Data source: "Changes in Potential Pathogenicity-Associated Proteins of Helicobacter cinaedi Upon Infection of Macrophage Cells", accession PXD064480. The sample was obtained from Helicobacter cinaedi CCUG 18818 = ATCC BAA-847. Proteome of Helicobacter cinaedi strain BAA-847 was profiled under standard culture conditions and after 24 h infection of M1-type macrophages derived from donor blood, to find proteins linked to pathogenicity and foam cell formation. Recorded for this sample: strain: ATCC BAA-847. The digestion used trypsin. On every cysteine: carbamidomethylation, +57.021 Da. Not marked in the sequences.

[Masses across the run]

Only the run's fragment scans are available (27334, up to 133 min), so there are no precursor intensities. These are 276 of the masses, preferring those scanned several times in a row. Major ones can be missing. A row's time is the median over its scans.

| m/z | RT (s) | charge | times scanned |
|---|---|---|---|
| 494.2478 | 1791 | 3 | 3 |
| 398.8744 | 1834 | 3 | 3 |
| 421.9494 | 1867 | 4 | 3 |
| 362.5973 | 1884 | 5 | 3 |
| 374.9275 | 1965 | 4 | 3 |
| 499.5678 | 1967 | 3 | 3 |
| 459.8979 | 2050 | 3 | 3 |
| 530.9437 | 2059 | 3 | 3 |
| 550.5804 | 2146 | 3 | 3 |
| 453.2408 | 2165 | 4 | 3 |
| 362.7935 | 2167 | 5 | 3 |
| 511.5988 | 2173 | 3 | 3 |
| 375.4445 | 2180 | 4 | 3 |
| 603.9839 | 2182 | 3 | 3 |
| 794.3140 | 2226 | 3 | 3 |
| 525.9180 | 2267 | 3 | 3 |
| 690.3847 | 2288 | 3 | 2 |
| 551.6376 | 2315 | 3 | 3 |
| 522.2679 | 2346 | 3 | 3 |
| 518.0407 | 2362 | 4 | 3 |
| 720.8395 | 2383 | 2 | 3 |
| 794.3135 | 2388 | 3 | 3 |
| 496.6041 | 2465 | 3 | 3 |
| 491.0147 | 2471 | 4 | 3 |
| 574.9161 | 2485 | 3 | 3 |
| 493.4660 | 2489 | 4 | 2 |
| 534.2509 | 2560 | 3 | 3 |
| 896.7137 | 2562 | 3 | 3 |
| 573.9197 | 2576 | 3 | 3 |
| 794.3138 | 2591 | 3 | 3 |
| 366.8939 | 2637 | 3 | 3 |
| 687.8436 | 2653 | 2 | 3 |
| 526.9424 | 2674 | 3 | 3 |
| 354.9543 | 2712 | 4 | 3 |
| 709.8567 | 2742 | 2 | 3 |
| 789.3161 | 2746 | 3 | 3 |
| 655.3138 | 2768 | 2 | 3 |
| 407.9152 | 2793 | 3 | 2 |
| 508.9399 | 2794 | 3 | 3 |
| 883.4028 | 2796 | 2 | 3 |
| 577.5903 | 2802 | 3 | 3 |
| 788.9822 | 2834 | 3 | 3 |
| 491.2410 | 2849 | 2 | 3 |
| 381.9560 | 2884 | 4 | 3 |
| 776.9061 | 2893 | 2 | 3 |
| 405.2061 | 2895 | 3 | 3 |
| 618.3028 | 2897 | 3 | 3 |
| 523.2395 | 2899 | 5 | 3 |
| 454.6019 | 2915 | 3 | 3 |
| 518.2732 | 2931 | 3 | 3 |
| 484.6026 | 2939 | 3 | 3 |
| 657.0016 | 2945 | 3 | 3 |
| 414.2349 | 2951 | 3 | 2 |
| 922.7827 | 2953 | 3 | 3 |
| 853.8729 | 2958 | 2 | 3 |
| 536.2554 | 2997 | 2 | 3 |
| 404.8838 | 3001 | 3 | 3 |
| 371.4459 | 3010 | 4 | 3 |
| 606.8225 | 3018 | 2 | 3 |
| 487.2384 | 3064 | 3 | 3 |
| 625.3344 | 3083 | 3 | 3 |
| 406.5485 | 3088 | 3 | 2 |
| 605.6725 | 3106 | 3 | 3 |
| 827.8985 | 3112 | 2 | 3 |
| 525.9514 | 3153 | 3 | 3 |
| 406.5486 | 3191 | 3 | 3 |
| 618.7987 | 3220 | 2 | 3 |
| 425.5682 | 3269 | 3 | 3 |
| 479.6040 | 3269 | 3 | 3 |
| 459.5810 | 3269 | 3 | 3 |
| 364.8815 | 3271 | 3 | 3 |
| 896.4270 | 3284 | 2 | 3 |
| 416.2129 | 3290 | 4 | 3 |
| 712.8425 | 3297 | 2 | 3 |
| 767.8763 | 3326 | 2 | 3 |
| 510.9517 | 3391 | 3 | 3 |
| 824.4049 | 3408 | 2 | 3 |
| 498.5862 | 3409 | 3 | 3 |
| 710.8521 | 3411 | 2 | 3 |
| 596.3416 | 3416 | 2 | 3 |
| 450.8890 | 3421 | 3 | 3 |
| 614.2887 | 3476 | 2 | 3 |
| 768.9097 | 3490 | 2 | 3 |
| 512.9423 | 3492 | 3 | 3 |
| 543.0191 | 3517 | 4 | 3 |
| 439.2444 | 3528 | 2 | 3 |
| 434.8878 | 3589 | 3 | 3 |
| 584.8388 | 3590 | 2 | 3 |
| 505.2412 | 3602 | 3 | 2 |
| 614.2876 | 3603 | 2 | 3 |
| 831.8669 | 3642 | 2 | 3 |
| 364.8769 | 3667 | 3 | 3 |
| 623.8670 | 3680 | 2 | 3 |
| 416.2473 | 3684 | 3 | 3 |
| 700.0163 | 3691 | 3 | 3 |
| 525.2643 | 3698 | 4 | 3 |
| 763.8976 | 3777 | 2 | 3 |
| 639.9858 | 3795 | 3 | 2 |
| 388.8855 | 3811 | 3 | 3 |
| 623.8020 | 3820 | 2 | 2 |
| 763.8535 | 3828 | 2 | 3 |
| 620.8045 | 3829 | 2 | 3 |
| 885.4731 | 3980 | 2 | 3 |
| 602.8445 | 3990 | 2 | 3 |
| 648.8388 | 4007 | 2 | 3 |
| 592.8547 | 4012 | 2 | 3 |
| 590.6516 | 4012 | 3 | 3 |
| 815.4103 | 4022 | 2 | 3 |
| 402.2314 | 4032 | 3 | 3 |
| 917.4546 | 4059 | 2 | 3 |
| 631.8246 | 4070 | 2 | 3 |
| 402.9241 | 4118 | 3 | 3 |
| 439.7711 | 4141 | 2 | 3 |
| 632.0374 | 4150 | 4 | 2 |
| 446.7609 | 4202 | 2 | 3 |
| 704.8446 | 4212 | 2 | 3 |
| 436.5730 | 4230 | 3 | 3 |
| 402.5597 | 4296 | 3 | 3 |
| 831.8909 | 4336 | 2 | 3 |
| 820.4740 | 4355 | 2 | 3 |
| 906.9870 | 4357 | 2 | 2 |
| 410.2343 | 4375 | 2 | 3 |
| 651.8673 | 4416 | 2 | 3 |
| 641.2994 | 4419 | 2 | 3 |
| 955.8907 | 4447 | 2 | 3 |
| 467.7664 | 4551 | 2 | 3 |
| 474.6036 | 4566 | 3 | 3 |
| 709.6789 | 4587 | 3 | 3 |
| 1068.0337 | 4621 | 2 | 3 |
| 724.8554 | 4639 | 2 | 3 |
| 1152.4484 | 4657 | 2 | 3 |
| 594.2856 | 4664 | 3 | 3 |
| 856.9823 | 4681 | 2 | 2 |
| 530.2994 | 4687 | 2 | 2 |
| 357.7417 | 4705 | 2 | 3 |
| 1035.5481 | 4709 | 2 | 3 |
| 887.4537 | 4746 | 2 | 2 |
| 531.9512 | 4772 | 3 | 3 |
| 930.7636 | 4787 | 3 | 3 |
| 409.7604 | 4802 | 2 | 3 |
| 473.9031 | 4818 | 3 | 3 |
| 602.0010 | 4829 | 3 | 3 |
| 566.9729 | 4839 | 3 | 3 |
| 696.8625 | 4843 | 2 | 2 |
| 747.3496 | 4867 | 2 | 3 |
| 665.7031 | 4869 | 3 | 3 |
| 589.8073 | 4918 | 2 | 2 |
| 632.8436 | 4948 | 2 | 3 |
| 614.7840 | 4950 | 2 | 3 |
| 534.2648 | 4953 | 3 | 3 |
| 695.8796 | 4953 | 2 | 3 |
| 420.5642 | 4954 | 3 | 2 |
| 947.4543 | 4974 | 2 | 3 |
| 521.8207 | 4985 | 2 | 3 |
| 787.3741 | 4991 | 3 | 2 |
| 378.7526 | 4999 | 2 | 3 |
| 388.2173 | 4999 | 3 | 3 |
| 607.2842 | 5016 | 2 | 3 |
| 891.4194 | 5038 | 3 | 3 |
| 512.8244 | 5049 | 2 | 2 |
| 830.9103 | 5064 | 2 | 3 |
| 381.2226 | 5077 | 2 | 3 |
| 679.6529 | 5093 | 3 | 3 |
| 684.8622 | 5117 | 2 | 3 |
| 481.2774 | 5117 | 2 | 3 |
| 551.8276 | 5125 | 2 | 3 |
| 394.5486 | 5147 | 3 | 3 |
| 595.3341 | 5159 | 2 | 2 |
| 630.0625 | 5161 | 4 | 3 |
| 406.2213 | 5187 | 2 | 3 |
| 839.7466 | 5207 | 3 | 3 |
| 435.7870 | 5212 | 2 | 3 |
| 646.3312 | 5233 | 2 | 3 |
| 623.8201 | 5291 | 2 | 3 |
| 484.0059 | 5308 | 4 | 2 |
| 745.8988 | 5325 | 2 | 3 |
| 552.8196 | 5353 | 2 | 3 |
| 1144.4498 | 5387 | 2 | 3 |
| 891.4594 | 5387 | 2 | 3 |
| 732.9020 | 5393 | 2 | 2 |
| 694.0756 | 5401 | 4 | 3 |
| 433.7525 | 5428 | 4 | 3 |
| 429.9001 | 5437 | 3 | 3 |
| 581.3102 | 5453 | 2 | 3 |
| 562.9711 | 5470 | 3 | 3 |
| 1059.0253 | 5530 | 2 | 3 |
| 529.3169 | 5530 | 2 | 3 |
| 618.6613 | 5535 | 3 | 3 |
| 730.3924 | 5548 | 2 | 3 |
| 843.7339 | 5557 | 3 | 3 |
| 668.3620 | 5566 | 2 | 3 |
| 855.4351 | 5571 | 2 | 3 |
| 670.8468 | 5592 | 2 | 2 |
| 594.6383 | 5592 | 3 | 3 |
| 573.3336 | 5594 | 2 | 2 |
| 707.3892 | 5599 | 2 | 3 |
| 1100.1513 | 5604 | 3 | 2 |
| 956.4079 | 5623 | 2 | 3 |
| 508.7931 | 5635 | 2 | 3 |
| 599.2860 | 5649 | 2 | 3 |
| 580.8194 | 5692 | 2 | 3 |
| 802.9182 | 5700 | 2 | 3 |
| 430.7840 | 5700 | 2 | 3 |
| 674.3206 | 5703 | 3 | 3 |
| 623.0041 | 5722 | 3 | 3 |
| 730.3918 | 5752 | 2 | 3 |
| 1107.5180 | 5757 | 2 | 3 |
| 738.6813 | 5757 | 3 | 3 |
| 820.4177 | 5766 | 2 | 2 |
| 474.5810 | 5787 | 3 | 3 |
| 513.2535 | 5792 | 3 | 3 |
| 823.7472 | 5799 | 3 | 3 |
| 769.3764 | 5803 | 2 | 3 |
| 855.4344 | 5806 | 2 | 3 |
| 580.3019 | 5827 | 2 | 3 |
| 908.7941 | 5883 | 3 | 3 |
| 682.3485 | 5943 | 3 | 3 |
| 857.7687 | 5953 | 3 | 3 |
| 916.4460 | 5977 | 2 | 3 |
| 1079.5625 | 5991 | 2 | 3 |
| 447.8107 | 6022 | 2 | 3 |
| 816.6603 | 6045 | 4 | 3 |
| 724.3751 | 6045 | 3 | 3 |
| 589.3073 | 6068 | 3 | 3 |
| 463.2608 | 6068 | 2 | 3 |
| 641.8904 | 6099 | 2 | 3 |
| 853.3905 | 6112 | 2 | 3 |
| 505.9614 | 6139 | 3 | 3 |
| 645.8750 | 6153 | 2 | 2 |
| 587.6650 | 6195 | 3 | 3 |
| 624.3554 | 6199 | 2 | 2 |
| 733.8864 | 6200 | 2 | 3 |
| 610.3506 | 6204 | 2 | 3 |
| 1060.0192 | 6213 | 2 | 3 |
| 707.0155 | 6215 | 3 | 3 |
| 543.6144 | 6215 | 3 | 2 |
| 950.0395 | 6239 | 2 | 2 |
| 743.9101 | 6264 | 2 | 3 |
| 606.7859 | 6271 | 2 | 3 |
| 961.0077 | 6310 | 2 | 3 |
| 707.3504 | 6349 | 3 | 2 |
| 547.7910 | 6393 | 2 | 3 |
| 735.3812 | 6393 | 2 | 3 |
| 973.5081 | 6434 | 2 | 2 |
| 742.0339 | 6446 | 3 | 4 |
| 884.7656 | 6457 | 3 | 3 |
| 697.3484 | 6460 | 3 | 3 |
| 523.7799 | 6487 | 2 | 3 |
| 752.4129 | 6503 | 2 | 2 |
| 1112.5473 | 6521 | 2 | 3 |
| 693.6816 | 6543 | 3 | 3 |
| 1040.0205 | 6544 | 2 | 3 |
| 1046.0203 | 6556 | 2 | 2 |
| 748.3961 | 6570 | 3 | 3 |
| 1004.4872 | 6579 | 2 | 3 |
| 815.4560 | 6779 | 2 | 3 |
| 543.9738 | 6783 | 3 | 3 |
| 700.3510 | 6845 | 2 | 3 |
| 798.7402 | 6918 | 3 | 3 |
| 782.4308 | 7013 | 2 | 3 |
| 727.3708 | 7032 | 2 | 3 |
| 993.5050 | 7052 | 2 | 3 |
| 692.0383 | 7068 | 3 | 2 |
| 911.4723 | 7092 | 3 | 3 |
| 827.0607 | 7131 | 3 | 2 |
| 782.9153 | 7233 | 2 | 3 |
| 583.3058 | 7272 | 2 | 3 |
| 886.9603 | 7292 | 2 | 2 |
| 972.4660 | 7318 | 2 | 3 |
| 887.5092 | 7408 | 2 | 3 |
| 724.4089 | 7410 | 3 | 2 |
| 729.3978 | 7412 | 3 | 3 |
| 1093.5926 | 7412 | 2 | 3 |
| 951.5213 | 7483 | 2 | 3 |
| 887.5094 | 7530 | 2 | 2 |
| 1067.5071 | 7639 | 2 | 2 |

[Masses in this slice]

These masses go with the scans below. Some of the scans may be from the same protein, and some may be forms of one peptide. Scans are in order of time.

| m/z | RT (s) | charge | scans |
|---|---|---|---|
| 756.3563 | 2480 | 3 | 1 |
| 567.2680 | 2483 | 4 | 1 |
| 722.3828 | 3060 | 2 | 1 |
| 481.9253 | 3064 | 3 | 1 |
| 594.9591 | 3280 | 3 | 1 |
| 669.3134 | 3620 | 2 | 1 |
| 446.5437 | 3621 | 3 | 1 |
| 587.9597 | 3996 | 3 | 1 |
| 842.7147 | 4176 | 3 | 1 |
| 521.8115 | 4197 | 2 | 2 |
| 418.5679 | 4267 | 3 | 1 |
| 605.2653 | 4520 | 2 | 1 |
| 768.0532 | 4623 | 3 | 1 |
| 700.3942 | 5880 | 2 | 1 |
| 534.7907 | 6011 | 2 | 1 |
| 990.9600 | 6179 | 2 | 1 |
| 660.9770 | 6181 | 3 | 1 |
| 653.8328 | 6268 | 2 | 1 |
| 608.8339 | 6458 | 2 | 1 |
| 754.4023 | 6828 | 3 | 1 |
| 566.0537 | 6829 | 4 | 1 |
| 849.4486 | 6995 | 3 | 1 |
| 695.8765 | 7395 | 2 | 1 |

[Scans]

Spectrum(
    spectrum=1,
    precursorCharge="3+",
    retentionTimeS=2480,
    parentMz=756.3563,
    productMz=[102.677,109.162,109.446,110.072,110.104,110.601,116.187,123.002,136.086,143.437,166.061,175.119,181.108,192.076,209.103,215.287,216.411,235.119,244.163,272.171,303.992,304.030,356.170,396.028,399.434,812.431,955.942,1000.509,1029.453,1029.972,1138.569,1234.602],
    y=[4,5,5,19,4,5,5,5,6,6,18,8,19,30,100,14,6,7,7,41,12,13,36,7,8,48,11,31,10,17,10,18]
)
Annotated peaks: 175.119 [y1 +R], 272.171 [y2 +P], 812.431 [y7], 1000.509 [y9 +ST], 1234.602 [y11 +PH], 955.942 [y18++], 209.103 [b2 +AH], 356.170 [b3 +F], 181.108 [a2], 235.119 [internal PH], 110.072 [imm H]
Likeliest peptide: AHFATQDSSSPHSTPSNIEPR with an M+1 precursor - probable, 90%

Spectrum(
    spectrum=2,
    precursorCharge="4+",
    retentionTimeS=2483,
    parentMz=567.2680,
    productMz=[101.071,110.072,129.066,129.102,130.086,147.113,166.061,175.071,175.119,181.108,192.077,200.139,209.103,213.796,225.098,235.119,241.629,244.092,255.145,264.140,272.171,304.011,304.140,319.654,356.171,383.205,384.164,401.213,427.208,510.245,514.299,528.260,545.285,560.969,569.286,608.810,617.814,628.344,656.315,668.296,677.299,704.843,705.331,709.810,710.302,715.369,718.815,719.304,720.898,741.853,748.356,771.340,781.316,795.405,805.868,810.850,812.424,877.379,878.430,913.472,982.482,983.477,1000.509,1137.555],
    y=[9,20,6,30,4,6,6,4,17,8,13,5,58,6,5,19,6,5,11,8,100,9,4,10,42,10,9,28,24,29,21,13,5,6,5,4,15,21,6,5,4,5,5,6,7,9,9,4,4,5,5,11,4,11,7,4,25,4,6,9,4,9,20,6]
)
Annotated peaks: 175.119 [y1 +R], 272.171 [y2 +P], 401.213 [y3 +E], 514.299 [y4 +I], 628.344 [y5 +N], 715.369 [y6 +S], 812.424 [y7 +P], 913.472 [y8 +T], 1000.509 [y9 +S], 1137.555 [y10 +H], 569.286 [y10++], 617.814 [y11++ +P], 704.843 [y13++ +SS], 748.356 [y14++ +S], 805.868 [y15++ +D], 209.103 [b2 +AH], 356.171 [b3 +F], 427.208 [b4 +A], 528.260 [b5 +T], 656.315 [b6 +Q], 771.340 [b7 +D], 677.299 [b13++], 255.145 [y2-NH3], 383.205 [y3-H2O], 795.405 [y7-NH3], 982.482 [y9-H2O], 983.477 [y9-NH3], 608.810 [y11-H2O++], 510.245 [b5-H2O], 319.654 [b6-H2O++], 668.296 [b13-H2O++], 718.815 [b14-H2O++], 719.304 [b14-NH3++], 810.850 [b16-H2O++], 181.108 [a2], 175.071 [internal SS], 225.098 [internal HS], 235.119 [internal PH], 244.092 [internal QD], 101.071 [imm Q], 110.072 [imm H]
Likeliest peptide: AHFATQDSSSPHSTPSNIEPR - confident, 99%

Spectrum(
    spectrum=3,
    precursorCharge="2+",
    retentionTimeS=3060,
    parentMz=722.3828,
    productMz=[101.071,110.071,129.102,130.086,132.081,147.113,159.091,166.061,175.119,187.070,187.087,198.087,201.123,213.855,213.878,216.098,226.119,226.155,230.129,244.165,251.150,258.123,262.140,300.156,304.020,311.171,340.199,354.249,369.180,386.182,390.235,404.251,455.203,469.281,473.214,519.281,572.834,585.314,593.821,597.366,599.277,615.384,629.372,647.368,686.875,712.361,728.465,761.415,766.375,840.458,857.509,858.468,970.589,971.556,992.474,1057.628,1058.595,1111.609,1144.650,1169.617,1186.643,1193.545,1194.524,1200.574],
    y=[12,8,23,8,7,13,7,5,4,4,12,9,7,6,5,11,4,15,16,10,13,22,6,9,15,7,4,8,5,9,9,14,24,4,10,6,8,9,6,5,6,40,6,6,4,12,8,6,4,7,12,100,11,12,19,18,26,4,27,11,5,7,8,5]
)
Annotated peaks: 147.113 [y1 +K], 404.251 [y4 +GSL], 519.281 [y5 +D], 647.368 [y6 +K], 761.415 [y7 +N], 858.468 [y8 +P], 971.556 [y9 +I], 1058.595 [y10 +S], 1186.643 [y11 +Q], 593.821 [y11++], 686.875 [y12++ +W], 258.123 [b2 +AW], 386.182 [b3 +Q], 473.214 [b4 +S], 129.102 [y1-H2O], 130.086 [y1-NH3], 629.372 [y6-H2O], 840.458 [y8-H2O], 1169.617 [y11-NH3], 585.314 [y11-NH3++], 455.203 [b4-H2O], 230.129 [a2], 198.087 [internal QS-H2O], 201.123 [internal SI], 216.098 [internal QS], 340.199 [internal PNK], 599.277 [internal PNKDGS], 101.071 [imm Q], 159.091 [imm W]
Likeliest peptide: AWQSIPNKDGSLK - confident, 99%
Apparently also in the isolation window: ADISSLELPKKDK [z=2] - 187.070 [b2], 262.140 [y2], 300.156 [b3], 390.235 [y3], 615.384 [y5], 728.465 [y6], 857.509 [y7], 970.589 [y8], 1057.628 [y9], 1144.650 [y10]

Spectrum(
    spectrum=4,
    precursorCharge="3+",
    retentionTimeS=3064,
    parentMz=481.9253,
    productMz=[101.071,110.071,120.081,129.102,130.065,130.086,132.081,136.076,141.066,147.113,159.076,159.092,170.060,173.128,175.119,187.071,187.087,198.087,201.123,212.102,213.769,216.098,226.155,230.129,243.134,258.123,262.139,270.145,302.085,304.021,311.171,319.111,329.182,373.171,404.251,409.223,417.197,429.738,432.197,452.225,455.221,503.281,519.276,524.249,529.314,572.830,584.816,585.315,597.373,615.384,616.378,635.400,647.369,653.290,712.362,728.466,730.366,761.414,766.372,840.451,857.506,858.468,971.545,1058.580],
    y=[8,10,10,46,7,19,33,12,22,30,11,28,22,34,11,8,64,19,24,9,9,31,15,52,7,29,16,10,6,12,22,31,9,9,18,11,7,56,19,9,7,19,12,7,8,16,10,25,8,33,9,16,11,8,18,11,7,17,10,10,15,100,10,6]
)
The same neutral mass as scan 3, at another charge and at about the same time. Recurring here: scan 3's y1, y4, y5, y6, y7, y8, y9 and y10.
Annotated peaks: 147.113 [y1 +K], 404.251 [y4 +GSL], 519.276 [y5 +D], 647.369 [y6 +K], 761.414 [y7 +N], 858.468 [y8 +P], 429.738 [y8++], 971.545 [y9 +I], 1058.580 [y10 +S], 258.123 [b2 +AW], 129.102 [y1-H2O], 130.086 [y1-NH3], 840.451 [y8-H2O], 584.816 [y11-H2O++], 585.315 [y11-NH3++], 230.129 [a2], 311.171 [internal QSI-H2O], 329.182 [internal QSI], 373.171 [internal DGSL], 455.221 [internal PNKD], 101.071 [imm Q], 159.092 [imm W]
Likeliest peptide: AWQSIPNKDGSLK - confident, 99%

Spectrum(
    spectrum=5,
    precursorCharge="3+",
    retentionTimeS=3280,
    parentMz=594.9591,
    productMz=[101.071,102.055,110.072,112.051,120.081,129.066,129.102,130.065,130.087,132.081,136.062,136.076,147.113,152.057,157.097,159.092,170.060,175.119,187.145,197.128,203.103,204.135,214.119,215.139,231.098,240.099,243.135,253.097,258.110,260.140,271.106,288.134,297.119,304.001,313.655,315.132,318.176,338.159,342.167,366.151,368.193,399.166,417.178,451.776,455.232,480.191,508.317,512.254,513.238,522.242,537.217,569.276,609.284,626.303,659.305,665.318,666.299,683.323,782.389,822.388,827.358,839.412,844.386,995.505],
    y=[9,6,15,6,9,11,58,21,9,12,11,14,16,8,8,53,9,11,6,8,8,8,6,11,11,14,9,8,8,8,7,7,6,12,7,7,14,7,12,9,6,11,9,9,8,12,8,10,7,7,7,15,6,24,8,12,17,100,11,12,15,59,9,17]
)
Annotated peaks: 147.113 [y1 +K], 204.135 [y2 +G], 318.176 [y3 +N], 455.232 [y4 +H], 512.254 [y5 +G], 569.276 [y6 +G], 626.303 [y7 +G], 313.655 [y7++], 683.323 [y8 +G], 342.167 [y8++], 782.389 [y9 +V], 839.412 [y10 +G], 995.505 [y12 +GV], 288.134 [b2 +WT], 417.178 [b3 +E], 659.305 [b5 +IE], 844.386 [b7 +QG], 129.102 [y1-H2O], 130.087 [y1-NH3], 609.284 [y7-NH3], 666.299 [y8-NH3], 822.388 [y10-NH3], 399.166 [b3-H2O], 827.358 [b7-NH3], 260.140 [a2], 157.097 [internal GV], 203.103 [internal TE-CO], 214.119 [internal GVG], 215.139 [internal EI-CO], 231.098 [internal TE], 240.099 [internal EQ-H2O], 243.135 [internal EI], 258.110 [internal EQ], 297.119 [internal EQG-H2O], 315.132 [internal EQG], 366.151 [internal GGHN], 101.071 [imm Q], 102.055 [imm E], 110.072 [imm H], 159.092 [imm W]
Likeliest peptide: WTEIEQGVGVGGGGHNGK with an M+1 precursor - confident, 99%

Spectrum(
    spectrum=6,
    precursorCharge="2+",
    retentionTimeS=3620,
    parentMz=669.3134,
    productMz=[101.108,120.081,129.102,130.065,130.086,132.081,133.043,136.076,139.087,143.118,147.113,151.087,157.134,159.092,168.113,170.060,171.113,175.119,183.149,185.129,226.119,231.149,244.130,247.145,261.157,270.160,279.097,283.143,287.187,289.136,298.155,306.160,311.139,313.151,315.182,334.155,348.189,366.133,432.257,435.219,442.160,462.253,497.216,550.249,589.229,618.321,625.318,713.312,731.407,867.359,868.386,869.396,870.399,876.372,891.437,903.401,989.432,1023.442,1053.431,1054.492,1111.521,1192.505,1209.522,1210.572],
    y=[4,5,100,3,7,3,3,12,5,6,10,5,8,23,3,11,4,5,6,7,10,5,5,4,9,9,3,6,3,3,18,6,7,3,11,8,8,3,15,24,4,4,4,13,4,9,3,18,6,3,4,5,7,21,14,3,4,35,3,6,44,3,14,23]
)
Annotated peaks: 147.113 [y1 +K], 261.157 [y2 +N], 348.189 [y3 +S], 435.219 [y4 +S], 550.249 [y5 +D], 713.312 [y6 +Y], 876.372 [y7 +Y], 1023.442 [y8 +F], 1209.522 [y9 +W], 315.182 [b2 +KW], 462.253 [b3 +F], 625.318 [b4 +Y], 903.401 [b6 +YD], 129.102 [y1-H2O], 130.086 [y1-NH3], 244.130 [y2-NH3], 1192.505 [y9-NH3], 298.155 [b2-NH3], 101.108 [a1], 287.187 [a2], 366.133 [internal YDS], 442.160 [internal YYD], 497.216 [internal WFY], 589.229 [internal FYYD], 120.081 [imm F], 136.076 [imm Y], 159.092 [imm W]
Likeliest peptide: KWFYYDSSNK - confident, 99%
Apparently also in the isolation window: KVGYCIADSLGR [z=2] - 175.119 [y1], 432.257 [y4], 618.321 [y6], 731.407 [y7], 891.437 [y8], 1111.521 [y10]

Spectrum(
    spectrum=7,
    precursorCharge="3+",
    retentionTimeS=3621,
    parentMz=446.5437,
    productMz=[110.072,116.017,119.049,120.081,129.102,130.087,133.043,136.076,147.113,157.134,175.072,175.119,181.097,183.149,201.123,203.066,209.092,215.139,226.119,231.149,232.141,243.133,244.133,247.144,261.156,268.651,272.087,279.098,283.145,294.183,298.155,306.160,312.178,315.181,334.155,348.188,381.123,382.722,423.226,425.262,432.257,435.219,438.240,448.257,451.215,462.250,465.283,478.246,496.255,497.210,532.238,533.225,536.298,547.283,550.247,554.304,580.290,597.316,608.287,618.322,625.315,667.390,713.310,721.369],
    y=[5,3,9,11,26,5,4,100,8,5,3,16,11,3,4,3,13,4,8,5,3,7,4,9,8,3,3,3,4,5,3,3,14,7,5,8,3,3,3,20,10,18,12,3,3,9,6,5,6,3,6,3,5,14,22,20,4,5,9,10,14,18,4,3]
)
The same neutral mass as scan 6, at another charge and at about the same time. Shared peaks include scan 6's b3, b4, y1, y2, y3, y4, y5 and y6.
Annotated peaks: 147.113 [y1 +K], 261.156 [y2 +N], 348.188 [y3 +S], 435.219 [y4 +S], 550.247 [y5 +D], 713.310 [y6 +Y], 315.181 [b2 +KW], 462.250 [b3 +F], 625.315 [b4 +Y], 129.102 [y1-H2O], 130.087 [y1-NH3], 244.133 [y2-NH3], 532.238 [y5-H2O], 533.225 [y5-NH3], 298.155 [b2-NH3], 608.287 [b4-NH3], 597.316 [a4], 175.072 [internal SS], 203.066 [internal DS], 279.098 [internal YD], 306.160 [internal WF-CO], 334.155 [internal WF], 120.081 [imm F], 136.076 [imm Y]
Likeliest peptide: KWFYYDSSNK - confident, 99%
Apparently also in the isolation window: KVGYCIADSLGR [z=3] - 175.119 [y1], 232.141 [y2], 432.257 [y4], 448.257 [b4], 547.283 [y5], 618.322 [y6], 721.369 [b6]

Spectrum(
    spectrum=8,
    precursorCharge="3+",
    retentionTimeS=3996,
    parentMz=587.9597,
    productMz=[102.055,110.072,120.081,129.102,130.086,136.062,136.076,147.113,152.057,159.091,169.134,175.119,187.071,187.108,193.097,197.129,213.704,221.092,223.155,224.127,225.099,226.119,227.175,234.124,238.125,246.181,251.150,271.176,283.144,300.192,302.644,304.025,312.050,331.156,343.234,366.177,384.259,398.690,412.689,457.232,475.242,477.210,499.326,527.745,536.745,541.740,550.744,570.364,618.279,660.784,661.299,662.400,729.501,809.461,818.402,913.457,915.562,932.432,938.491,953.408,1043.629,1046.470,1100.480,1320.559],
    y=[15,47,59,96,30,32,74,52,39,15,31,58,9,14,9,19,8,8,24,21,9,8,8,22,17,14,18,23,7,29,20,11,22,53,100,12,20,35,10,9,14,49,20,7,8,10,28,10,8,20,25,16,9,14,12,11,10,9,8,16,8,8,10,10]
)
Annotated peaks: 147.113 [y1 +K], 246.181 [y2 +V], 343.234 [y3 +P], 499.326 [y5 +GV], 809.461 [y7 +FY], 938.491 [y8 +E], 251.150 [b2 +HI], 475.242 [b4 +SH], 238.125 [b4++], 302.644 [b5++ +E], 661.299 [b6 +G], 331.156 [b6++], 412.689 [b7++ +Y], 953.408 [b8 +E], 477.210 [b8++], 1100.480 [b9 +F], 550.744 [b9++], 1320.559 [b11 +YG], 660.784 [b11++], 129.102 [y1-H2O], 130.086 [y1-NH3], 457.232 [b4-H2O], 541.740 [b9-H2O++], 223.155 [a2], 169.134 [internal VP-CO], 187.071 [internal EG], 193.097 [internal GY-CO], 197.129 [internal VP], 221.092 [internal GY], 225.099 [internal SH], 102.055 [imm E], 110.072 [imm H], 120.081 [imm F], 136.076 [imm Y]
Likeliest peptide: HISHEGYEFYGVPVK - confident, 99%

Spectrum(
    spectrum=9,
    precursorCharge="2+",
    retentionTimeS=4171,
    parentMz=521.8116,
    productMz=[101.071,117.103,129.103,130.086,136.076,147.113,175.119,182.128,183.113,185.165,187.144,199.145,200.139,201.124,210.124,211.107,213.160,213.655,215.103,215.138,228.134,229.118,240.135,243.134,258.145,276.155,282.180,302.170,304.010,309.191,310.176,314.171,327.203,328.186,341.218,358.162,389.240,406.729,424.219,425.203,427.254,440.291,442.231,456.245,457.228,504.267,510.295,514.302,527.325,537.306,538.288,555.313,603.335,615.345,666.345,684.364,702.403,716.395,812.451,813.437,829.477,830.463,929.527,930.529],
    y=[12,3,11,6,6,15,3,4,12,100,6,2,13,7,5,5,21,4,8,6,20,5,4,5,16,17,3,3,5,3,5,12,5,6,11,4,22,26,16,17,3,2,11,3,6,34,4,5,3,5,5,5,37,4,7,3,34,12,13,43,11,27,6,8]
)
Annotated peaks: 147.113 [y1 +K], 276.155 [y2 +E], 389.240 [y3 +I], 504.267 [y4 +D], 603.335 [y5 +V], 302.170 [y5++], 702.403 [y6 +V], 830.463 [y7 +Q], 929.527 [y8 +V], 213.160 [b2 +LV], 341.218 [b3 +Q], 440.291 [b4 +V], 129.103 [y1-H2O], 130.086 [y1-NH3], 258.145 [y2-H2O], 812.451 [y7-H2O], 813.437 [y7-NH3], 406.729 [y7-H2O++], 185.165 [a2], 199.145 [internal VV], 200.139 [internal VQ-CO], 201.124 [internal DI-CO], 215.103 [internal VD], 228.134 [internal VQ], 229.118 [internal DI], 243.134 [internal IE], 314.171 [internal VVD], 327.203 [internal VQV], 328.186 [internal VDI], 358.162 [internal DIE], 427.254 [internal VVDI], 442.231 [internal QVVD], 457.228 [internal VDIE], 101.071 [imm Q]
Likeliest peptide: LVQVVDIEK - confident, 99%
Apparently also in the isolation window: ITITTPIER [z=2] - 175.119 [y1], 215.138 [b2], 514.302 [y4], 615.345 [y5], 716.395 [y6], 829.477 [y7], 930.529 [y8]

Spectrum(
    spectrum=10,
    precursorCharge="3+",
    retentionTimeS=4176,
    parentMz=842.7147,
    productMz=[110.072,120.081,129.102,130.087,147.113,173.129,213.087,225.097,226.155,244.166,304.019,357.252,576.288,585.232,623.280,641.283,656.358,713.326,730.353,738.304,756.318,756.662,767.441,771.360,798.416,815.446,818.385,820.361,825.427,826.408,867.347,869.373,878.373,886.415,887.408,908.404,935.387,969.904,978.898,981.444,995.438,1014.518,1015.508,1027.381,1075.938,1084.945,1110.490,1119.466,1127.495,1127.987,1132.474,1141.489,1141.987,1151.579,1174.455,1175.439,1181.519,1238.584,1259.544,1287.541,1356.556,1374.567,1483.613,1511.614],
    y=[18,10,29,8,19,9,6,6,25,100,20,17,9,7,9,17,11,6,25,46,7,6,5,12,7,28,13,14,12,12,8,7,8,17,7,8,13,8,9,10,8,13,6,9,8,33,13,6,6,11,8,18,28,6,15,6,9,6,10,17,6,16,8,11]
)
Annotated peaks: -
Likeliest peptide: none found

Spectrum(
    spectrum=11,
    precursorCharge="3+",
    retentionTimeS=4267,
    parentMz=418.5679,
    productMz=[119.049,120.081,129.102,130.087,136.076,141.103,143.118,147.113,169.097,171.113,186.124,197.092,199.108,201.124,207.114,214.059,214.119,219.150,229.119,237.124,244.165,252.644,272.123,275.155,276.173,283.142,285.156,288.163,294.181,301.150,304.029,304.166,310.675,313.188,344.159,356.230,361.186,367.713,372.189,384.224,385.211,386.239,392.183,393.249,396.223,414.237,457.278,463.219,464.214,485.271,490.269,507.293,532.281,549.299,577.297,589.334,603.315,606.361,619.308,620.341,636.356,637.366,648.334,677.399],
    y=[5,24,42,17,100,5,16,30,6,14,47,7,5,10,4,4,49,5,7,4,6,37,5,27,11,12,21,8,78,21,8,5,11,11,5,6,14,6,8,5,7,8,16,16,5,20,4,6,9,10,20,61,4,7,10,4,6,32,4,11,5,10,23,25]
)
Annotated peaks: 147.113 [y1 +K], 294.181 [y2 +F], 393.249 [y3 +V], 507.293 [y4 +N], 606.361 [y5 +V], 677.399 [y6 +A], 186.124 [b2 +GK], 301.150 [b3 +D], 414.237 [b4 +L], 577.297 [b5 +Y], 648.334 [b6 +A], 129.102 [y1-H2O], 130.087 [y1-NH3], 276.173 [y2-H2O], 490.269 [y4-NH3], 589.334 [y5-NH3], 169.097 [b2-NH3], 283.142 [b3-H2O], 396.223 [b4-H2O], 199.108 [b4-NH3++], 386.239 [a4], 549.299 [a5], 620.341 [a6], 143.118 [internal AV-CO], 171.113 [internal AV], 201.124 [internal DL-CO], 214.119 [internal VN], 229.119 [internal DL], 285.156 [internal AVN], 313.188 [internal VNV], 361.186 [internal NVF], 384.224 [internal AVNV], 392.183 [internal DLY], 463.219 [internal DLYA], 120.081 [imm F], 136.076 [imm Y]
Likeliest peptide: GKDLYAVNVFK - confident, 99%

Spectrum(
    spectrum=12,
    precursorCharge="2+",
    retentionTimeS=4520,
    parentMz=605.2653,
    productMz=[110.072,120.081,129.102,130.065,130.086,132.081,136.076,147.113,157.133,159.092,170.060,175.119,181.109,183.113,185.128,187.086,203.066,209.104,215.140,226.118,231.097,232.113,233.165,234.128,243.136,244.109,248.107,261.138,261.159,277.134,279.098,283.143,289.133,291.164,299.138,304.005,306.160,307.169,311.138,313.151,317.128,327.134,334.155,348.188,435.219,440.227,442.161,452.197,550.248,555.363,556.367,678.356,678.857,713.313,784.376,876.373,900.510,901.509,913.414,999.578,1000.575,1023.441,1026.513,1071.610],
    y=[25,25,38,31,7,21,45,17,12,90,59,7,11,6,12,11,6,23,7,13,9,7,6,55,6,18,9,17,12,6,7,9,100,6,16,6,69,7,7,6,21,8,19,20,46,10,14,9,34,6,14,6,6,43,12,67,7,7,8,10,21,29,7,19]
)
Against scan 7, this peptide measures about 128.09 Da lighter. Shared peaks include scan 7's y1, y2, y3, y4, y5 and y6. Shifted by that mass: scan 7's b3 to 334.155 (b2 here).
Annotated peaks: 147.113 [y1 +K], 261.159 [y2 +N], 348.188 [y3 +S], 435.219 [y4 +S], 550.248 [y5 +D], 713.313 [y6 +Y], 876.373 [y7 +Y], 1023.441 [y8 +F], 334.155 [b2 +WF], 129.102 [y1-H2O], 130.086 [y1-NH3], 306.160 [a2], 203.066 [internal DS], 279.098 [internal YD], 283.143 [internal FY-CO], 299.138 [internal YY-CO], 311.138 [internal FY], 327.134 [internal YY], 442.161 [internal YYD], 120.081 [imm F], 136.076 [imm Y], 159.092 [imm W]
Likeliest peptide: WFYYDSSNK - confident, 99%

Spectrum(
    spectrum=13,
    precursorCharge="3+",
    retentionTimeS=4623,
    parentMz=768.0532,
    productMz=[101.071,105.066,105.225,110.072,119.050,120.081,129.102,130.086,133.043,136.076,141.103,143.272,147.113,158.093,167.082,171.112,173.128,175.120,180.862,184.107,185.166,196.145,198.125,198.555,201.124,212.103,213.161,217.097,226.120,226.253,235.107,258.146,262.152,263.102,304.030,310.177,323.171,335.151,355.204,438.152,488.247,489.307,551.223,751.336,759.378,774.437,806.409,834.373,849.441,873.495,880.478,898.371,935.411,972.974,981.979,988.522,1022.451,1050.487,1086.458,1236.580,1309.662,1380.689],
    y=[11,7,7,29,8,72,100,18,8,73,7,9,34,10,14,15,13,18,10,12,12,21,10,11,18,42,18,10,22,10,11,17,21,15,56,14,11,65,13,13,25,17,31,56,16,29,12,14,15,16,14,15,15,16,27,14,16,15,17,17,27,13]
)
Annotated peaks: 147.113 [y1 +K], 489.307 [y4 +TQL], 774.437 [y7 +GLD], 873.495 [y8 +V], 988.522 [y9 +D], 1309.662 [y12 +SSF], 1380.689 [y13 +A], 759.378 [y14++ +H], 981.979 [y18++], 212.103 [b2 +PN], 129.102 [y1-H2O], 130.086 [y1-NH3], 972.974 [y18-H2O++], 323.171 [b3-NH3], 488.247 [b9-H2O++], 184.107 [a2], 101.071 [imm Q], 110.072 [imm H], 120.081 [imm F]
Likeliest peptide: PNKPSFNHASSFDVGLDTQLK - confident, 99%

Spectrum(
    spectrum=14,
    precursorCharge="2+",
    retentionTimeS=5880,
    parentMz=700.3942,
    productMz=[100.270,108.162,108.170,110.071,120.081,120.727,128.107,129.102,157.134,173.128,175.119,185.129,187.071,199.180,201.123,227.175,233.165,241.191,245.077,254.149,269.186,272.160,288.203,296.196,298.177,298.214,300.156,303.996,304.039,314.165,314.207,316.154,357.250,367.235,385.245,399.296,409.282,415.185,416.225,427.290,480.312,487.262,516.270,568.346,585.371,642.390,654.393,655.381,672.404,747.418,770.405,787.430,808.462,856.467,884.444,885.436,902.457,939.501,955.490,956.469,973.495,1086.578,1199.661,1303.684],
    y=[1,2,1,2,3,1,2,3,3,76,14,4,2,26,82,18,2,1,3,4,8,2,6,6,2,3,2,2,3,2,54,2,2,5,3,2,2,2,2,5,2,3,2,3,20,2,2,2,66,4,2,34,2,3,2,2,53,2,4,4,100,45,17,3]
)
Annotated peaks: 175.119 [y1 +R], 288.203 [y2 +L], 585.371 [y5 +PTV], 672.404 [y6 +S], 787.430 [y7 +D], 902.457 [y8 +D], 973.495 [y9 +A], 1086.578 [y10 +L], 1199.661 [y11 +L], 201.123 [b2 +SI], 314.207 [b3 +L], 427.290 [b4 +L], 568.346 [y5-NH3], 654.393 [y6-H2O], 655.381 [y6-NH3], 770.405 [y7-NH3], 884.444 [y8-H2O], 885.436 [y8-NH3], 955.490 [y9-H2O], 956.469 [y9-NH3], 296.196 [b3-H2O], 409.282 [b4-H2O], 173.128 [a2], 399.296 [a4], 157.134 [internal LA-CO], 185.129 [internal LA], 187.071 [internal AD], 199.180 [internal IL-CO], 227.175 [internal IL], 298.177 [internal PTV], 298.214 [internal LLA], 300.156 [internal LAD], 415.185 [internal LADD]
Likeliest peptide: SILLADDSPTVLR - confident, 99%

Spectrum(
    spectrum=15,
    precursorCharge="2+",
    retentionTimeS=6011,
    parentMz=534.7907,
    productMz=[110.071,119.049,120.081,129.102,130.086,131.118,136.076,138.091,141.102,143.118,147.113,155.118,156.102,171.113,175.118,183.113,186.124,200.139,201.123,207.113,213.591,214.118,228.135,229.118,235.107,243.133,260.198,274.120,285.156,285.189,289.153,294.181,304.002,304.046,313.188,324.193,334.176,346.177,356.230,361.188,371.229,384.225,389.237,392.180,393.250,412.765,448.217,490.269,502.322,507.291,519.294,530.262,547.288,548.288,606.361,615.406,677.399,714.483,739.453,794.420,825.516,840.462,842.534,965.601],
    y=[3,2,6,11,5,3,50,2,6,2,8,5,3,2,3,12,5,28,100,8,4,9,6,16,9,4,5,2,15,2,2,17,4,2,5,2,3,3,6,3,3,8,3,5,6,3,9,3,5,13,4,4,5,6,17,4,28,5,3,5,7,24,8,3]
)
Against scan 11, this peptide measures about 185.12 Da lighter. The peaks in common include that scan's y1, y2, y3, y4, y5 and y6. Shifted by that mass: scan 11's b4 to 229.118 (b2 here), b5 to 392.180 (b3 here).
Annotated peaks: 147.113 [y1 +K], 294.181 [y2 +F], 393.250 [y3 +V], 507.291 [y4 +N], 606.361 [y5 +V], 677.399 [y6 +A], 840.462 [y7 +Y], 229.118 [b2 +DL], 392.180 [b3 +Y], 129.102 [y1-H2O], 130.086 [y1-NH3], 490.269 [y4-NH3], 201.123 [a2], 143.118 [internal AV-CO], 171.113 [internal AV], 186.124 [internal VN-CO], 207.113 [internal YA-CO], 214.118 [internal VN], 235.107 [internal YA], 285.156 [internal AVN], 313.188 [internal VNV], 334.176 [internal YAV], 361.188 [internal NVF], 384.225 [internal AVNV], 448.217 [internal YAVN], 120.081 [imm F], 136.076 [imm Y]
Likeliest peptide: DLYAVNVFK - confident, 99%

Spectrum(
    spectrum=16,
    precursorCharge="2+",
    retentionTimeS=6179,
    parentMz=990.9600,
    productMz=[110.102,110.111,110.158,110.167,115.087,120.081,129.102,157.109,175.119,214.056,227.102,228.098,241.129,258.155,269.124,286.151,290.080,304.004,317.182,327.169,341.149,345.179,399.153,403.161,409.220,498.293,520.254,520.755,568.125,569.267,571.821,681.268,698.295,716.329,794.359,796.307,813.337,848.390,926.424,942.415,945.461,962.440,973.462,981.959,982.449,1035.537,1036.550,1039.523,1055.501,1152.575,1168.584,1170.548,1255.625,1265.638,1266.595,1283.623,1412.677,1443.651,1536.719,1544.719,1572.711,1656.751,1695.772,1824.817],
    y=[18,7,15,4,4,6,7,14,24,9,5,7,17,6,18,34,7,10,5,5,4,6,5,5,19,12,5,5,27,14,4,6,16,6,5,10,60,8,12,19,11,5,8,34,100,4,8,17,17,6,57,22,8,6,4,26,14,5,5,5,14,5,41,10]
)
Annotated peaks: 175.119 [y1 +R], 409.220 [y3 +FS], 698.295 [y5 +CE], 942.415 [y7 +MI], 1055.501 [y8 +I], 1168.584 [y9 +I], 1695.772 [y14], 848.390 [y14++], 1824.817 [y15 +E], 286.151 [b2 +RE], 569.267 [b5 +PGE], 813.337 [b7 +ED], 926.424 [b8 +I], 520.254 [b9++ +I], 1170.548 [b10 +M], 1283.623 [b11 +I], 1443.651 [b12 +C], 1572.711 [b13 +E], 157.109 [y1-H2O], 681.268 [y5-NH3], 794.359 [y6-NH3], 269.124 [b2-NH3], 796.307 [b7-NH3], 1266.595 [b11-NH3], 258.155 [a2], 981.959 [p-H2O++], 982.449 [p-NH3++], 227.102 [internal EP], 290.080 [internal CE], 120.081 [imm F], 520.755 [b9++ 13C]
Likeliest peptide: REPGEEDIIMICEFSR - confident, 99%

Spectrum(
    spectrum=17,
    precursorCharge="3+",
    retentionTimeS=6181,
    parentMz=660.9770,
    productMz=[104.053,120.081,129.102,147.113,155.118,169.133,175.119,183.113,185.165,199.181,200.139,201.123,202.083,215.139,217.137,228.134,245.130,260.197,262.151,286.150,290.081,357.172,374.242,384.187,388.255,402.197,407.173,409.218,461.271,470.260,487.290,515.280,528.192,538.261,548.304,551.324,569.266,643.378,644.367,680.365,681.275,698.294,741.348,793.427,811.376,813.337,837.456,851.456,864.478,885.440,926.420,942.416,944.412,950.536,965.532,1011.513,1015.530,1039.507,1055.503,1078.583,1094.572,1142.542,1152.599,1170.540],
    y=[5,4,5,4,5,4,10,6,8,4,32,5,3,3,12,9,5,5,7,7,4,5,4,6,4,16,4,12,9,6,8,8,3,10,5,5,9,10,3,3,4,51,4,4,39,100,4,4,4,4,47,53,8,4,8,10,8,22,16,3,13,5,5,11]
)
The same neutral mass as scan 16, at another charge and at about the same time. Recurring here: scan 16's b7, b8, b10, y1, y3, y5, y7 and y8.
Annotated peaks: 175.119 [y1 +R], 262.151 [y2 +S], 409.218 [y3 +F], 538.261 [y4 +E], 698.294 [y5 +C], 811.376 [y6 +I], 942.416 [y7 +M], 1055.503 [y8 +I], 286.150 [b2 +RE], 569.266 [b5 +PGE], 813.337 [b7 +ED], 407.173 [b7++], 926.420 [b8 +I], 1039.507 [b9 +I], 1170.540 [b10 +M], 681.275 [b6-NH3], 1011.513 [a9], 1142.542 [a10], 217.137 [internal IM-CO], 245.130 [internal IM], 290.081 [internal CE], 528.192 [internal PGEED], 104.053 [imm M], 120.081 [imm F]
Likeliest peptide: REPGEEDIIMICEFSR - confident, 99%

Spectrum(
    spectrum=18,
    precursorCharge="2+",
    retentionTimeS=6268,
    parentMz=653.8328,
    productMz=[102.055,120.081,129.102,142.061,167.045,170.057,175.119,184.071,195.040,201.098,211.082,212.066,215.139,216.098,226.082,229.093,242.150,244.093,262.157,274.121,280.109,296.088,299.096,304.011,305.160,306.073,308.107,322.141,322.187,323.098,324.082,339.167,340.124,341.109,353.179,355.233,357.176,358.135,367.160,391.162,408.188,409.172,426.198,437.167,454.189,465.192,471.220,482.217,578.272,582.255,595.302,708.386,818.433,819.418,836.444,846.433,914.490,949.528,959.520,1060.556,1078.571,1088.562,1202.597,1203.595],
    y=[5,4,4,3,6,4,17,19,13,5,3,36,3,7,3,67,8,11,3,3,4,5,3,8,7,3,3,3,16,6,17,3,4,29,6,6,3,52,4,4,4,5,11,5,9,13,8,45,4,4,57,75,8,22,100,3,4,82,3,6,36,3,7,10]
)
Annotated peaks: 175.119 [y1 +R], 322.187 [y2 +F], 482.217 [y3 +C], 595.302 [y4 +L], 708.386 [y5 +L], 836.444 [y6 +Q], 949.528 [y7 +L], 1078.571 [y8 +E], 229.093 [b2 +NN], 358.135 [b3 +E], 471.220 [b4 +L], 305.160 [y2-NH3], 465.192 [y3-NH3], 578.272 [y4-NH3], 819.418 [y6-NH3], 1060.556 [y8-H2O], 211.082 [b2-H2O], 212.066 [b2-NH3], 340.124 [b3-H2O], 341.109 [b3-NH3], 454.189 [b4-NH3], 582.255 [b5-NH3], 201.098 [a2], 216.098 [internal NE-CO], 226.082 [internal NE-H2O], 242.150 [internal LQ], 244.093 [internal NE], 274.121 [internal LC], 280.109 [internal CF-CO], 308.107 [internal CF], 339.167 [internal NEL-H2O], 355.233 [internal LQL], 357.176 [internal NEL], 102.055 [imm E], 120.081 [imm F]
Likeliest peptide: NNELQLLCFR - confident, 99%

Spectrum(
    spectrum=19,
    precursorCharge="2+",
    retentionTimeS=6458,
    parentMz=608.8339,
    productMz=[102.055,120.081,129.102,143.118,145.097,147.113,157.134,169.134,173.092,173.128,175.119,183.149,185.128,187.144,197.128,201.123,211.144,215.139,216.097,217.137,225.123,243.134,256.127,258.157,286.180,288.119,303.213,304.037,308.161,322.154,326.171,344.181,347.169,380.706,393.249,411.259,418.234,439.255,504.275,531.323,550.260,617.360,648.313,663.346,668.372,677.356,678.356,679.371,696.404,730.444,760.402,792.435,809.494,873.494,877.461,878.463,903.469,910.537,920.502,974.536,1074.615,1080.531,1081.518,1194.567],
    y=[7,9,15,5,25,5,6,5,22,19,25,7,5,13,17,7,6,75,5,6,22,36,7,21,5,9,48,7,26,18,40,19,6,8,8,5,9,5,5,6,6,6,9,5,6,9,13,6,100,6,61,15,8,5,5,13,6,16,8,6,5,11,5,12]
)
Annotated peaks: 175.119 [y1 +R], 322.154 [y2 +M[Oxidation]], 550.260 [y4 +ID], 663.346 [y5 +L], 760.402 [y6 +P], 380.706 [y6++], 873.494 [y7 +I], 974.536 [y8 +T], 243.134 [b2 +EL], 344.181 [b3 +T], 258.157 [y2-CH4SO], 696.404 [y6-CH4SO], 809.494 [y7-CH4SO], 910.537 [y8-CH4SO], 225.123 [b2-H2O], 326.171 [b3-H2O], 439.255 [b4-H2O], 102.055 [a1], 215.139 [a2]
Likeliest peptide: ELTIPLIDM[Oxidation]R - confident, 99%

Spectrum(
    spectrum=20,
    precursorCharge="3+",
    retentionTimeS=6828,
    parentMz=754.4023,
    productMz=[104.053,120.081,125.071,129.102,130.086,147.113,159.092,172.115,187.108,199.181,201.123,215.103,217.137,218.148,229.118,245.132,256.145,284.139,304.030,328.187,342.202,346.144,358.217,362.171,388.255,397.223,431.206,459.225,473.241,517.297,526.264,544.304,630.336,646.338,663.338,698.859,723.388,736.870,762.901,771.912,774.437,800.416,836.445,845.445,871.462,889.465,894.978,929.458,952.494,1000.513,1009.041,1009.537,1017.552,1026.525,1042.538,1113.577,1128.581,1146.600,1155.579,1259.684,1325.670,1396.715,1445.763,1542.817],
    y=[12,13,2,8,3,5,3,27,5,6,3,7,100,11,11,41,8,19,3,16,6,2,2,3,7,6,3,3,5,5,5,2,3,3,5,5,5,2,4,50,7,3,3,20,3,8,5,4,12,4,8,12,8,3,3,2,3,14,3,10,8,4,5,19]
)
Annotated peaks: 147.113 [y1 +K], 218.148 [y2 +A], 388.255 [y4 +GI], 517.297 [y5 +E], 646.338 [y6 +E], 774.437 [y7 +K], 889.465 [y8 +D], 1017.552 [y9 +K], 1146.600 [y10 +E], 1259.684 [y11 +I], 1445.763 [y12 +W], 723.388 [y12++], 1542.817 [y13 +P], 771.912 [y13++], 845.445 [y14++ +F], 894.978 [y15++ +V], 952.494 [y16++ +D], 1009.041 [y17++ +I], 245.132 [b2 +ML], 358.217 [b3 +I], 473.241 [b4 +D], 129.102 [y1-H2O], 130.086 [y1-NH3], 201.123 [y2-NH3], 871.462 [y8-H2O], 1128.581 [y10-H2O], 762.901 [y13-H2O++], 836.445 [y14-H2O++], 217.137 [a2], 187.108 [internal DV-CO], 215.103 [internal DV], 229.118 [internal ID], 256.145 [internal PW-CO], 284.139 [internal PW], 328.187 [internal IDV], 342.202 [internal LID], 362.171 [internal DVF], 397.223 [internal PWI], 431.206 [internal FPW], 459.225 [internal DVFP], 526.264 [internal PWIE], 104.053 [imm M], 120.081 [imm F], 159.092 [imm W], 1009.537 [y17++ 13C]
Likeliest peptide: MLIDVFPWIEKDKEEGIAK - confident, 99%

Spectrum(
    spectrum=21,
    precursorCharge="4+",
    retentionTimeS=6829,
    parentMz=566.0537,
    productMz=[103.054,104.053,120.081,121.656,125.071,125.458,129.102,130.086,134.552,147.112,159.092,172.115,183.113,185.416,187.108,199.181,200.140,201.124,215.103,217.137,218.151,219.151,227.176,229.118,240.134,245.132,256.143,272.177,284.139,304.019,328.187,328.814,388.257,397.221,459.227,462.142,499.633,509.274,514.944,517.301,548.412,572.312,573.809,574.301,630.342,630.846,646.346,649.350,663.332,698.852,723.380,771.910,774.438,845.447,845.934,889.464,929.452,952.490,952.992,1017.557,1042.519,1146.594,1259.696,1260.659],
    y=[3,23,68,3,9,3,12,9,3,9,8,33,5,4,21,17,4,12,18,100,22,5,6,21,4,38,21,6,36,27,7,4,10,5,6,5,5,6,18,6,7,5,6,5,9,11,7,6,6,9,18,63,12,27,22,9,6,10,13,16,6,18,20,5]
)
Same neutral mass as scan 20, in a different charge state and at about the same time. The peaks in common include scan 20's y8, y9, y10, y11, y12++, y13++, y14++ and y16++.
Annotated peaks: 147.112 [y1 +K], 218.151 [y2 +A], 388.257 [y4 +GI], 517.301 [y5 +E], 646.346 [y6 +E], 774.438 [y7 +K], 889.464 [y8 +D], 1017.557 [y9 +K], 509.274 [y9++], 1146.594 [y10 +E], 573.809 [y10++], 1259.696 [y11 +I], 630.342 [y11++], 723.380 [y12++ +W], 771.910 [y13++ +P], 514.944 [y13+++], 845.447 [y14++ +F], 952.490 [y16++ +DV], 245.132 [b2 +ML], 572.312 [b5 +IDV], 129.102 [y1-H2O], 130.086 [y1-NH3], 200.140 [y2-H2O], 201.124 [y2-NH3], 217.137 [a2], 187.108 [internal DV-CO], 199.181 [internal LI-CO], 215.103 [internal DV], 227.176 [internal LI], 229.118 [internal ID], 256.143 [internal PW-CO], 284.139 [internal PW], 328.187 [internal IDV], 397.221 [internal PWI], 459.227 [internal DVFP], 104.053 [imm M], 120.081 [imm F], 159.092 [imm W], 630.846 [y11++ 13C], 952.992 [y16++ 13C]
Likeliest peptide: MLIDVFPWIEKDKEEGIAK - confident, 99%

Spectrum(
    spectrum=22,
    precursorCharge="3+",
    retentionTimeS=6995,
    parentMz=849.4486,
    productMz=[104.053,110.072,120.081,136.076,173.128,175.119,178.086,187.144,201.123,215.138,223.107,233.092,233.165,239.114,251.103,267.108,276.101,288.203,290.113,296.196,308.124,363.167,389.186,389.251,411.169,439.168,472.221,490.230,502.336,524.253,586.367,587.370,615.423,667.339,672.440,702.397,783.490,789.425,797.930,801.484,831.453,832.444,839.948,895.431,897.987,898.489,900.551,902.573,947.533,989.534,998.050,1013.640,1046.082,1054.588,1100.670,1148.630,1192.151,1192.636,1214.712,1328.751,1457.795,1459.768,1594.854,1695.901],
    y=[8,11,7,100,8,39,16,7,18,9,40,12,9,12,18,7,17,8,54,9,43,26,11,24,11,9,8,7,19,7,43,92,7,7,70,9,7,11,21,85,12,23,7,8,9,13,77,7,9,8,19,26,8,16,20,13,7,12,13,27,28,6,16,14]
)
Annotated peaks: 175.119 [y1 +R], 288.203 [y2 +I], 389.251 [y3 +T], 502.336 [y4 +I], 615.423 [y5 +L], 672.440 [y6 +G], 801.484 [y7 +E], 900.551 [y8 +V], 1013.640 [y9 +L], 1100.670 [y10 +S], 1214.712 [y11 +N], 1328.751 [y12 +N], 1457.795 [y13 +E], 1594.854 [y14 +H], 797.930 [y14++], 1695.901 [y15 +T], 897.987 [y16++ +V], 998.050 [y18++ +TV], 1054.588 [y19++ +L], 1148.630 [y21++ +GM], 251.103 [b2 +YS], 308.124 [b3 +G], 439.168 [b4 +M], 789.425 [y14-NH3++], 839.948 [y15-NH3++], 989.534 [y18-NH3++], 1046.082 [y19-NH3++], 233.092 [b2-H2O], 290.113 [b3-H2O], 223.107 [a2], 411.169 [a4], 173.128 [internal TV-CO], 187.144 [internal LT-CO], 201.123 [internal TV], 215.138 [internal LT], 239.114 [internal TH], 267.108 [internal HE], 276.101 [internal SGM], 389.186 [internal SGML], 104.053 [imm M], 110.072 [imm H], 136.076 [imm Y], 898.489 [y16++ 13C]
Likeliest peptide: YSGMLTVVTHENNSLVEGLITIR - confident, 99%

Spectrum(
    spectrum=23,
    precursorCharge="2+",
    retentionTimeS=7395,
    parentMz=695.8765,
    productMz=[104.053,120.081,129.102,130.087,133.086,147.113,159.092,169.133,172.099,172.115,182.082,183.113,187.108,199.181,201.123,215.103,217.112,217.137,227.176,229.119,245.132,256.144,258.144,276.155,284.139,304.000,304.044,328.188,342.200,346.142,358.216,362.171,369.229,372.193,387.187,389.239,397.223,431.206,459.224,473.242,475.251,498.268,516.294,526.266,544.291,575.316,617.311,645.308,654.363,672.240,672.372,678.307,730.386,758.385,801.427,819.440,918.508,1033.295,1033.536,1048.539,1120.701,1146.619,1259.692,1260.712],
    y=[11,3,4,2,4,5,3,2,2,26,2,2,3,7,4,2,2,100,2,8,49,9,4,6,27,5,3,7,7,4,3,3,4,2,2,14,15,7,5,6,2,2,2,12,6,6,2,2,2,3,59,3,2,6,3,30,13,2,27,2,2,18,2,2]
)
Relative to scan 20, this peptide measures about 870.45 Da lighter. Recurring here: that scan's b2, b3, b4 and y1. Shifted by that mass: scan 20's y10 to 276.155 (y2 here), y11 to 389.239 (y3 here), y12 to 575.316 (y4 here), y13 to 672.372 (y5 here).
Annotated peaks: 147.113 [y1 +K], 276.155 [y2 +E], 389.239 [y3 +I], 575.316 [y4 +W], 672.372 [y5 +P], 819.440 [y6 +F], 918.508 [y7 +V], 1033.536 [y8 +D], 1146.619 [y9 +I], 1259.692 [y10 +L], 245.132 [b2 +ML], 358.216 [b3 +I], 473.242 [b4 +D], 129.102 [y1-H2O], 130.087 [y1-NH3], 258.144 [y2-H2O], 654.363 [y5-H2O], 801.427 [y6-H2O], 217.137 [a2], 187.108 [internal DV-CO], 199.181 [internal LI-CO], 201.123 [internal ID-CO], 215.103 [internal DV], 227.176 [internal LI], 229.119 [internal ID], 256.144 [internal PW-CO], 284.139 [internal PW], 328.188 [internal IDV], 342.200 [internal LID], 362.171 [internal DVF], 397.223 [internal PWI], 431.206 [internal FPW], 459.224 [internal DVFP], 526.266 [internal PWIE], 544.291 [internal FPWI], 104.053 [imm M], 120.081 [imm F], 159.092 [imm W]
Likeliest peptide: MLIDVFPWIEK - confident, 99%

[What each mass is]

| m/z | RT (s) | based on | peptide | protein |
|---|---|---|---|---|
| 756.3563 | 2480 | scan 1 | AHFATQDSSSPHSTPSNIEPR with an M+1 precursor | Glycosyltransferase (A0AAI8QI78) |
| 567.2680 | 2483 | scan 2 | AHFATQDSSSPHSTPSNIEPR | Glycosyltransferase (A0AAI8QI78) |
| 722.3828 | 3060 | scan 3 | AWQSIPNKDGSLK | Glycosyltransferase (A0AAI8QI78) |
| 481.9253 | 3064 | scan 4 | AWQSIPNKDGSLK | Glycosyltransferase (A0AAI8QI78) |
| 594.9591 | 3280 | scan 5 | WTEIEQGVGVGGGGHNGK with an M+1 precursor | CheW-like protein (A0ABN0BCV4) |
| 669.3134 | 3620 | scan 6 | KWFYYDSSNK | CheW-like protein (A0ABN0BCV4) |
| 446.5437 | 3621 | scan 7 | KWFYYDSSNK | CheW-like protein (A0ABN0BCV4) |
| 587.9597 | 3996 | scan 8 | HISHEGYEFYGVPVK | Glycosyltransferase (A0AAI8QI78) |
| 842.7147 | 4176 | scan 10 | not assigned | - |
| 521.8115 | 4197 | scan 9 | LVQVVDIEK | CheW-like protein (A0ABN0BCV4) |
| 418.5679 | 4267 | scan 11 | GKDLYAVNVFK | CheW-like protein (A0ABN0BCV4) |
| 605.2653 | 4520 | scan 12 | WFYYDSSNK | CheW-like protein (A0ABN0BCV4) |
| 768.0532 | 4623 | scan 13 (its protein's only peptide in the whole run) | PNKPSFNHASSFDVGLDTQLK | 8-amino-7-oxononanoate synthase (A0AAI8MQG9) (rests on one peptide) |
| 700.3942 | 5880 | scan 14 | SILLADDSPTVLR | CheW-like protein (A0ABN0BCV4) |
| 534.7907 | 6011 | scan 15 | DLYAVNVFK | CheW-like protein (A0ABN0BCV4) |
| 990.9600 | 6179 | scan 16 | REPGEEDIIMICEFSR | CheW-like protein (A0ABN0BCV4) |
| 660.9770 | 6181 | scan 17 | REPGEEDIIMICEFSR | CheW-like protein (A0ABN0BCV4) |
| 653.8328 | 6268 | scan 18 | NNELQLLCFR | CheW-like protein (A0ABN0BCV4) |
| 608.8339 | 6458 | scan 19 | ELTIPLIDM[Oxidation]R | CheW-like protein (A0ABN0BCV4) |
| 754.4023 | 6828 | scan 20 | MLIDVFPWIEKDKEEGIAK | CheW-like protein (A0ABN0BCV4) |
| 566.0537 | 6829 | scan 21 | MLIDVFPWIEKDKEEGIAK | CheW-like protein (A0ABN0BCV4) |
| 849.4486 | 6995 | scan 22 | YSGMLTVVTHENNSLVEGLITIR | CheW-like protein (A0ABN0BCV4) |
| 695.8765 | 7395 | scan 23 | MLIDVFPWIEK | CheW-like protein (A0ABN0BCV4) |

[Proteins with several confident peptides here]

- Scans 1, 2, 3, 4 and 8: 3 peptides of Glycosyltransferase (HCBAA847_2324, A0AAI8QI78). These scans cover residues 15-35, 504-518 and 673-685 of its 766 residues.
- Scans 5, 6, 7, 9, 11, 12, 14, 15, 16, 17, 18, 19, 20, 21, 22 and 23: 13 peptides of CheW-like protein (HCCG_01829, A0ABN0BCV4). These scans cover residues 18-27, 31-41, 48-90, 101-116, 134-151, 163-190 and 199-211 of its 321 residues.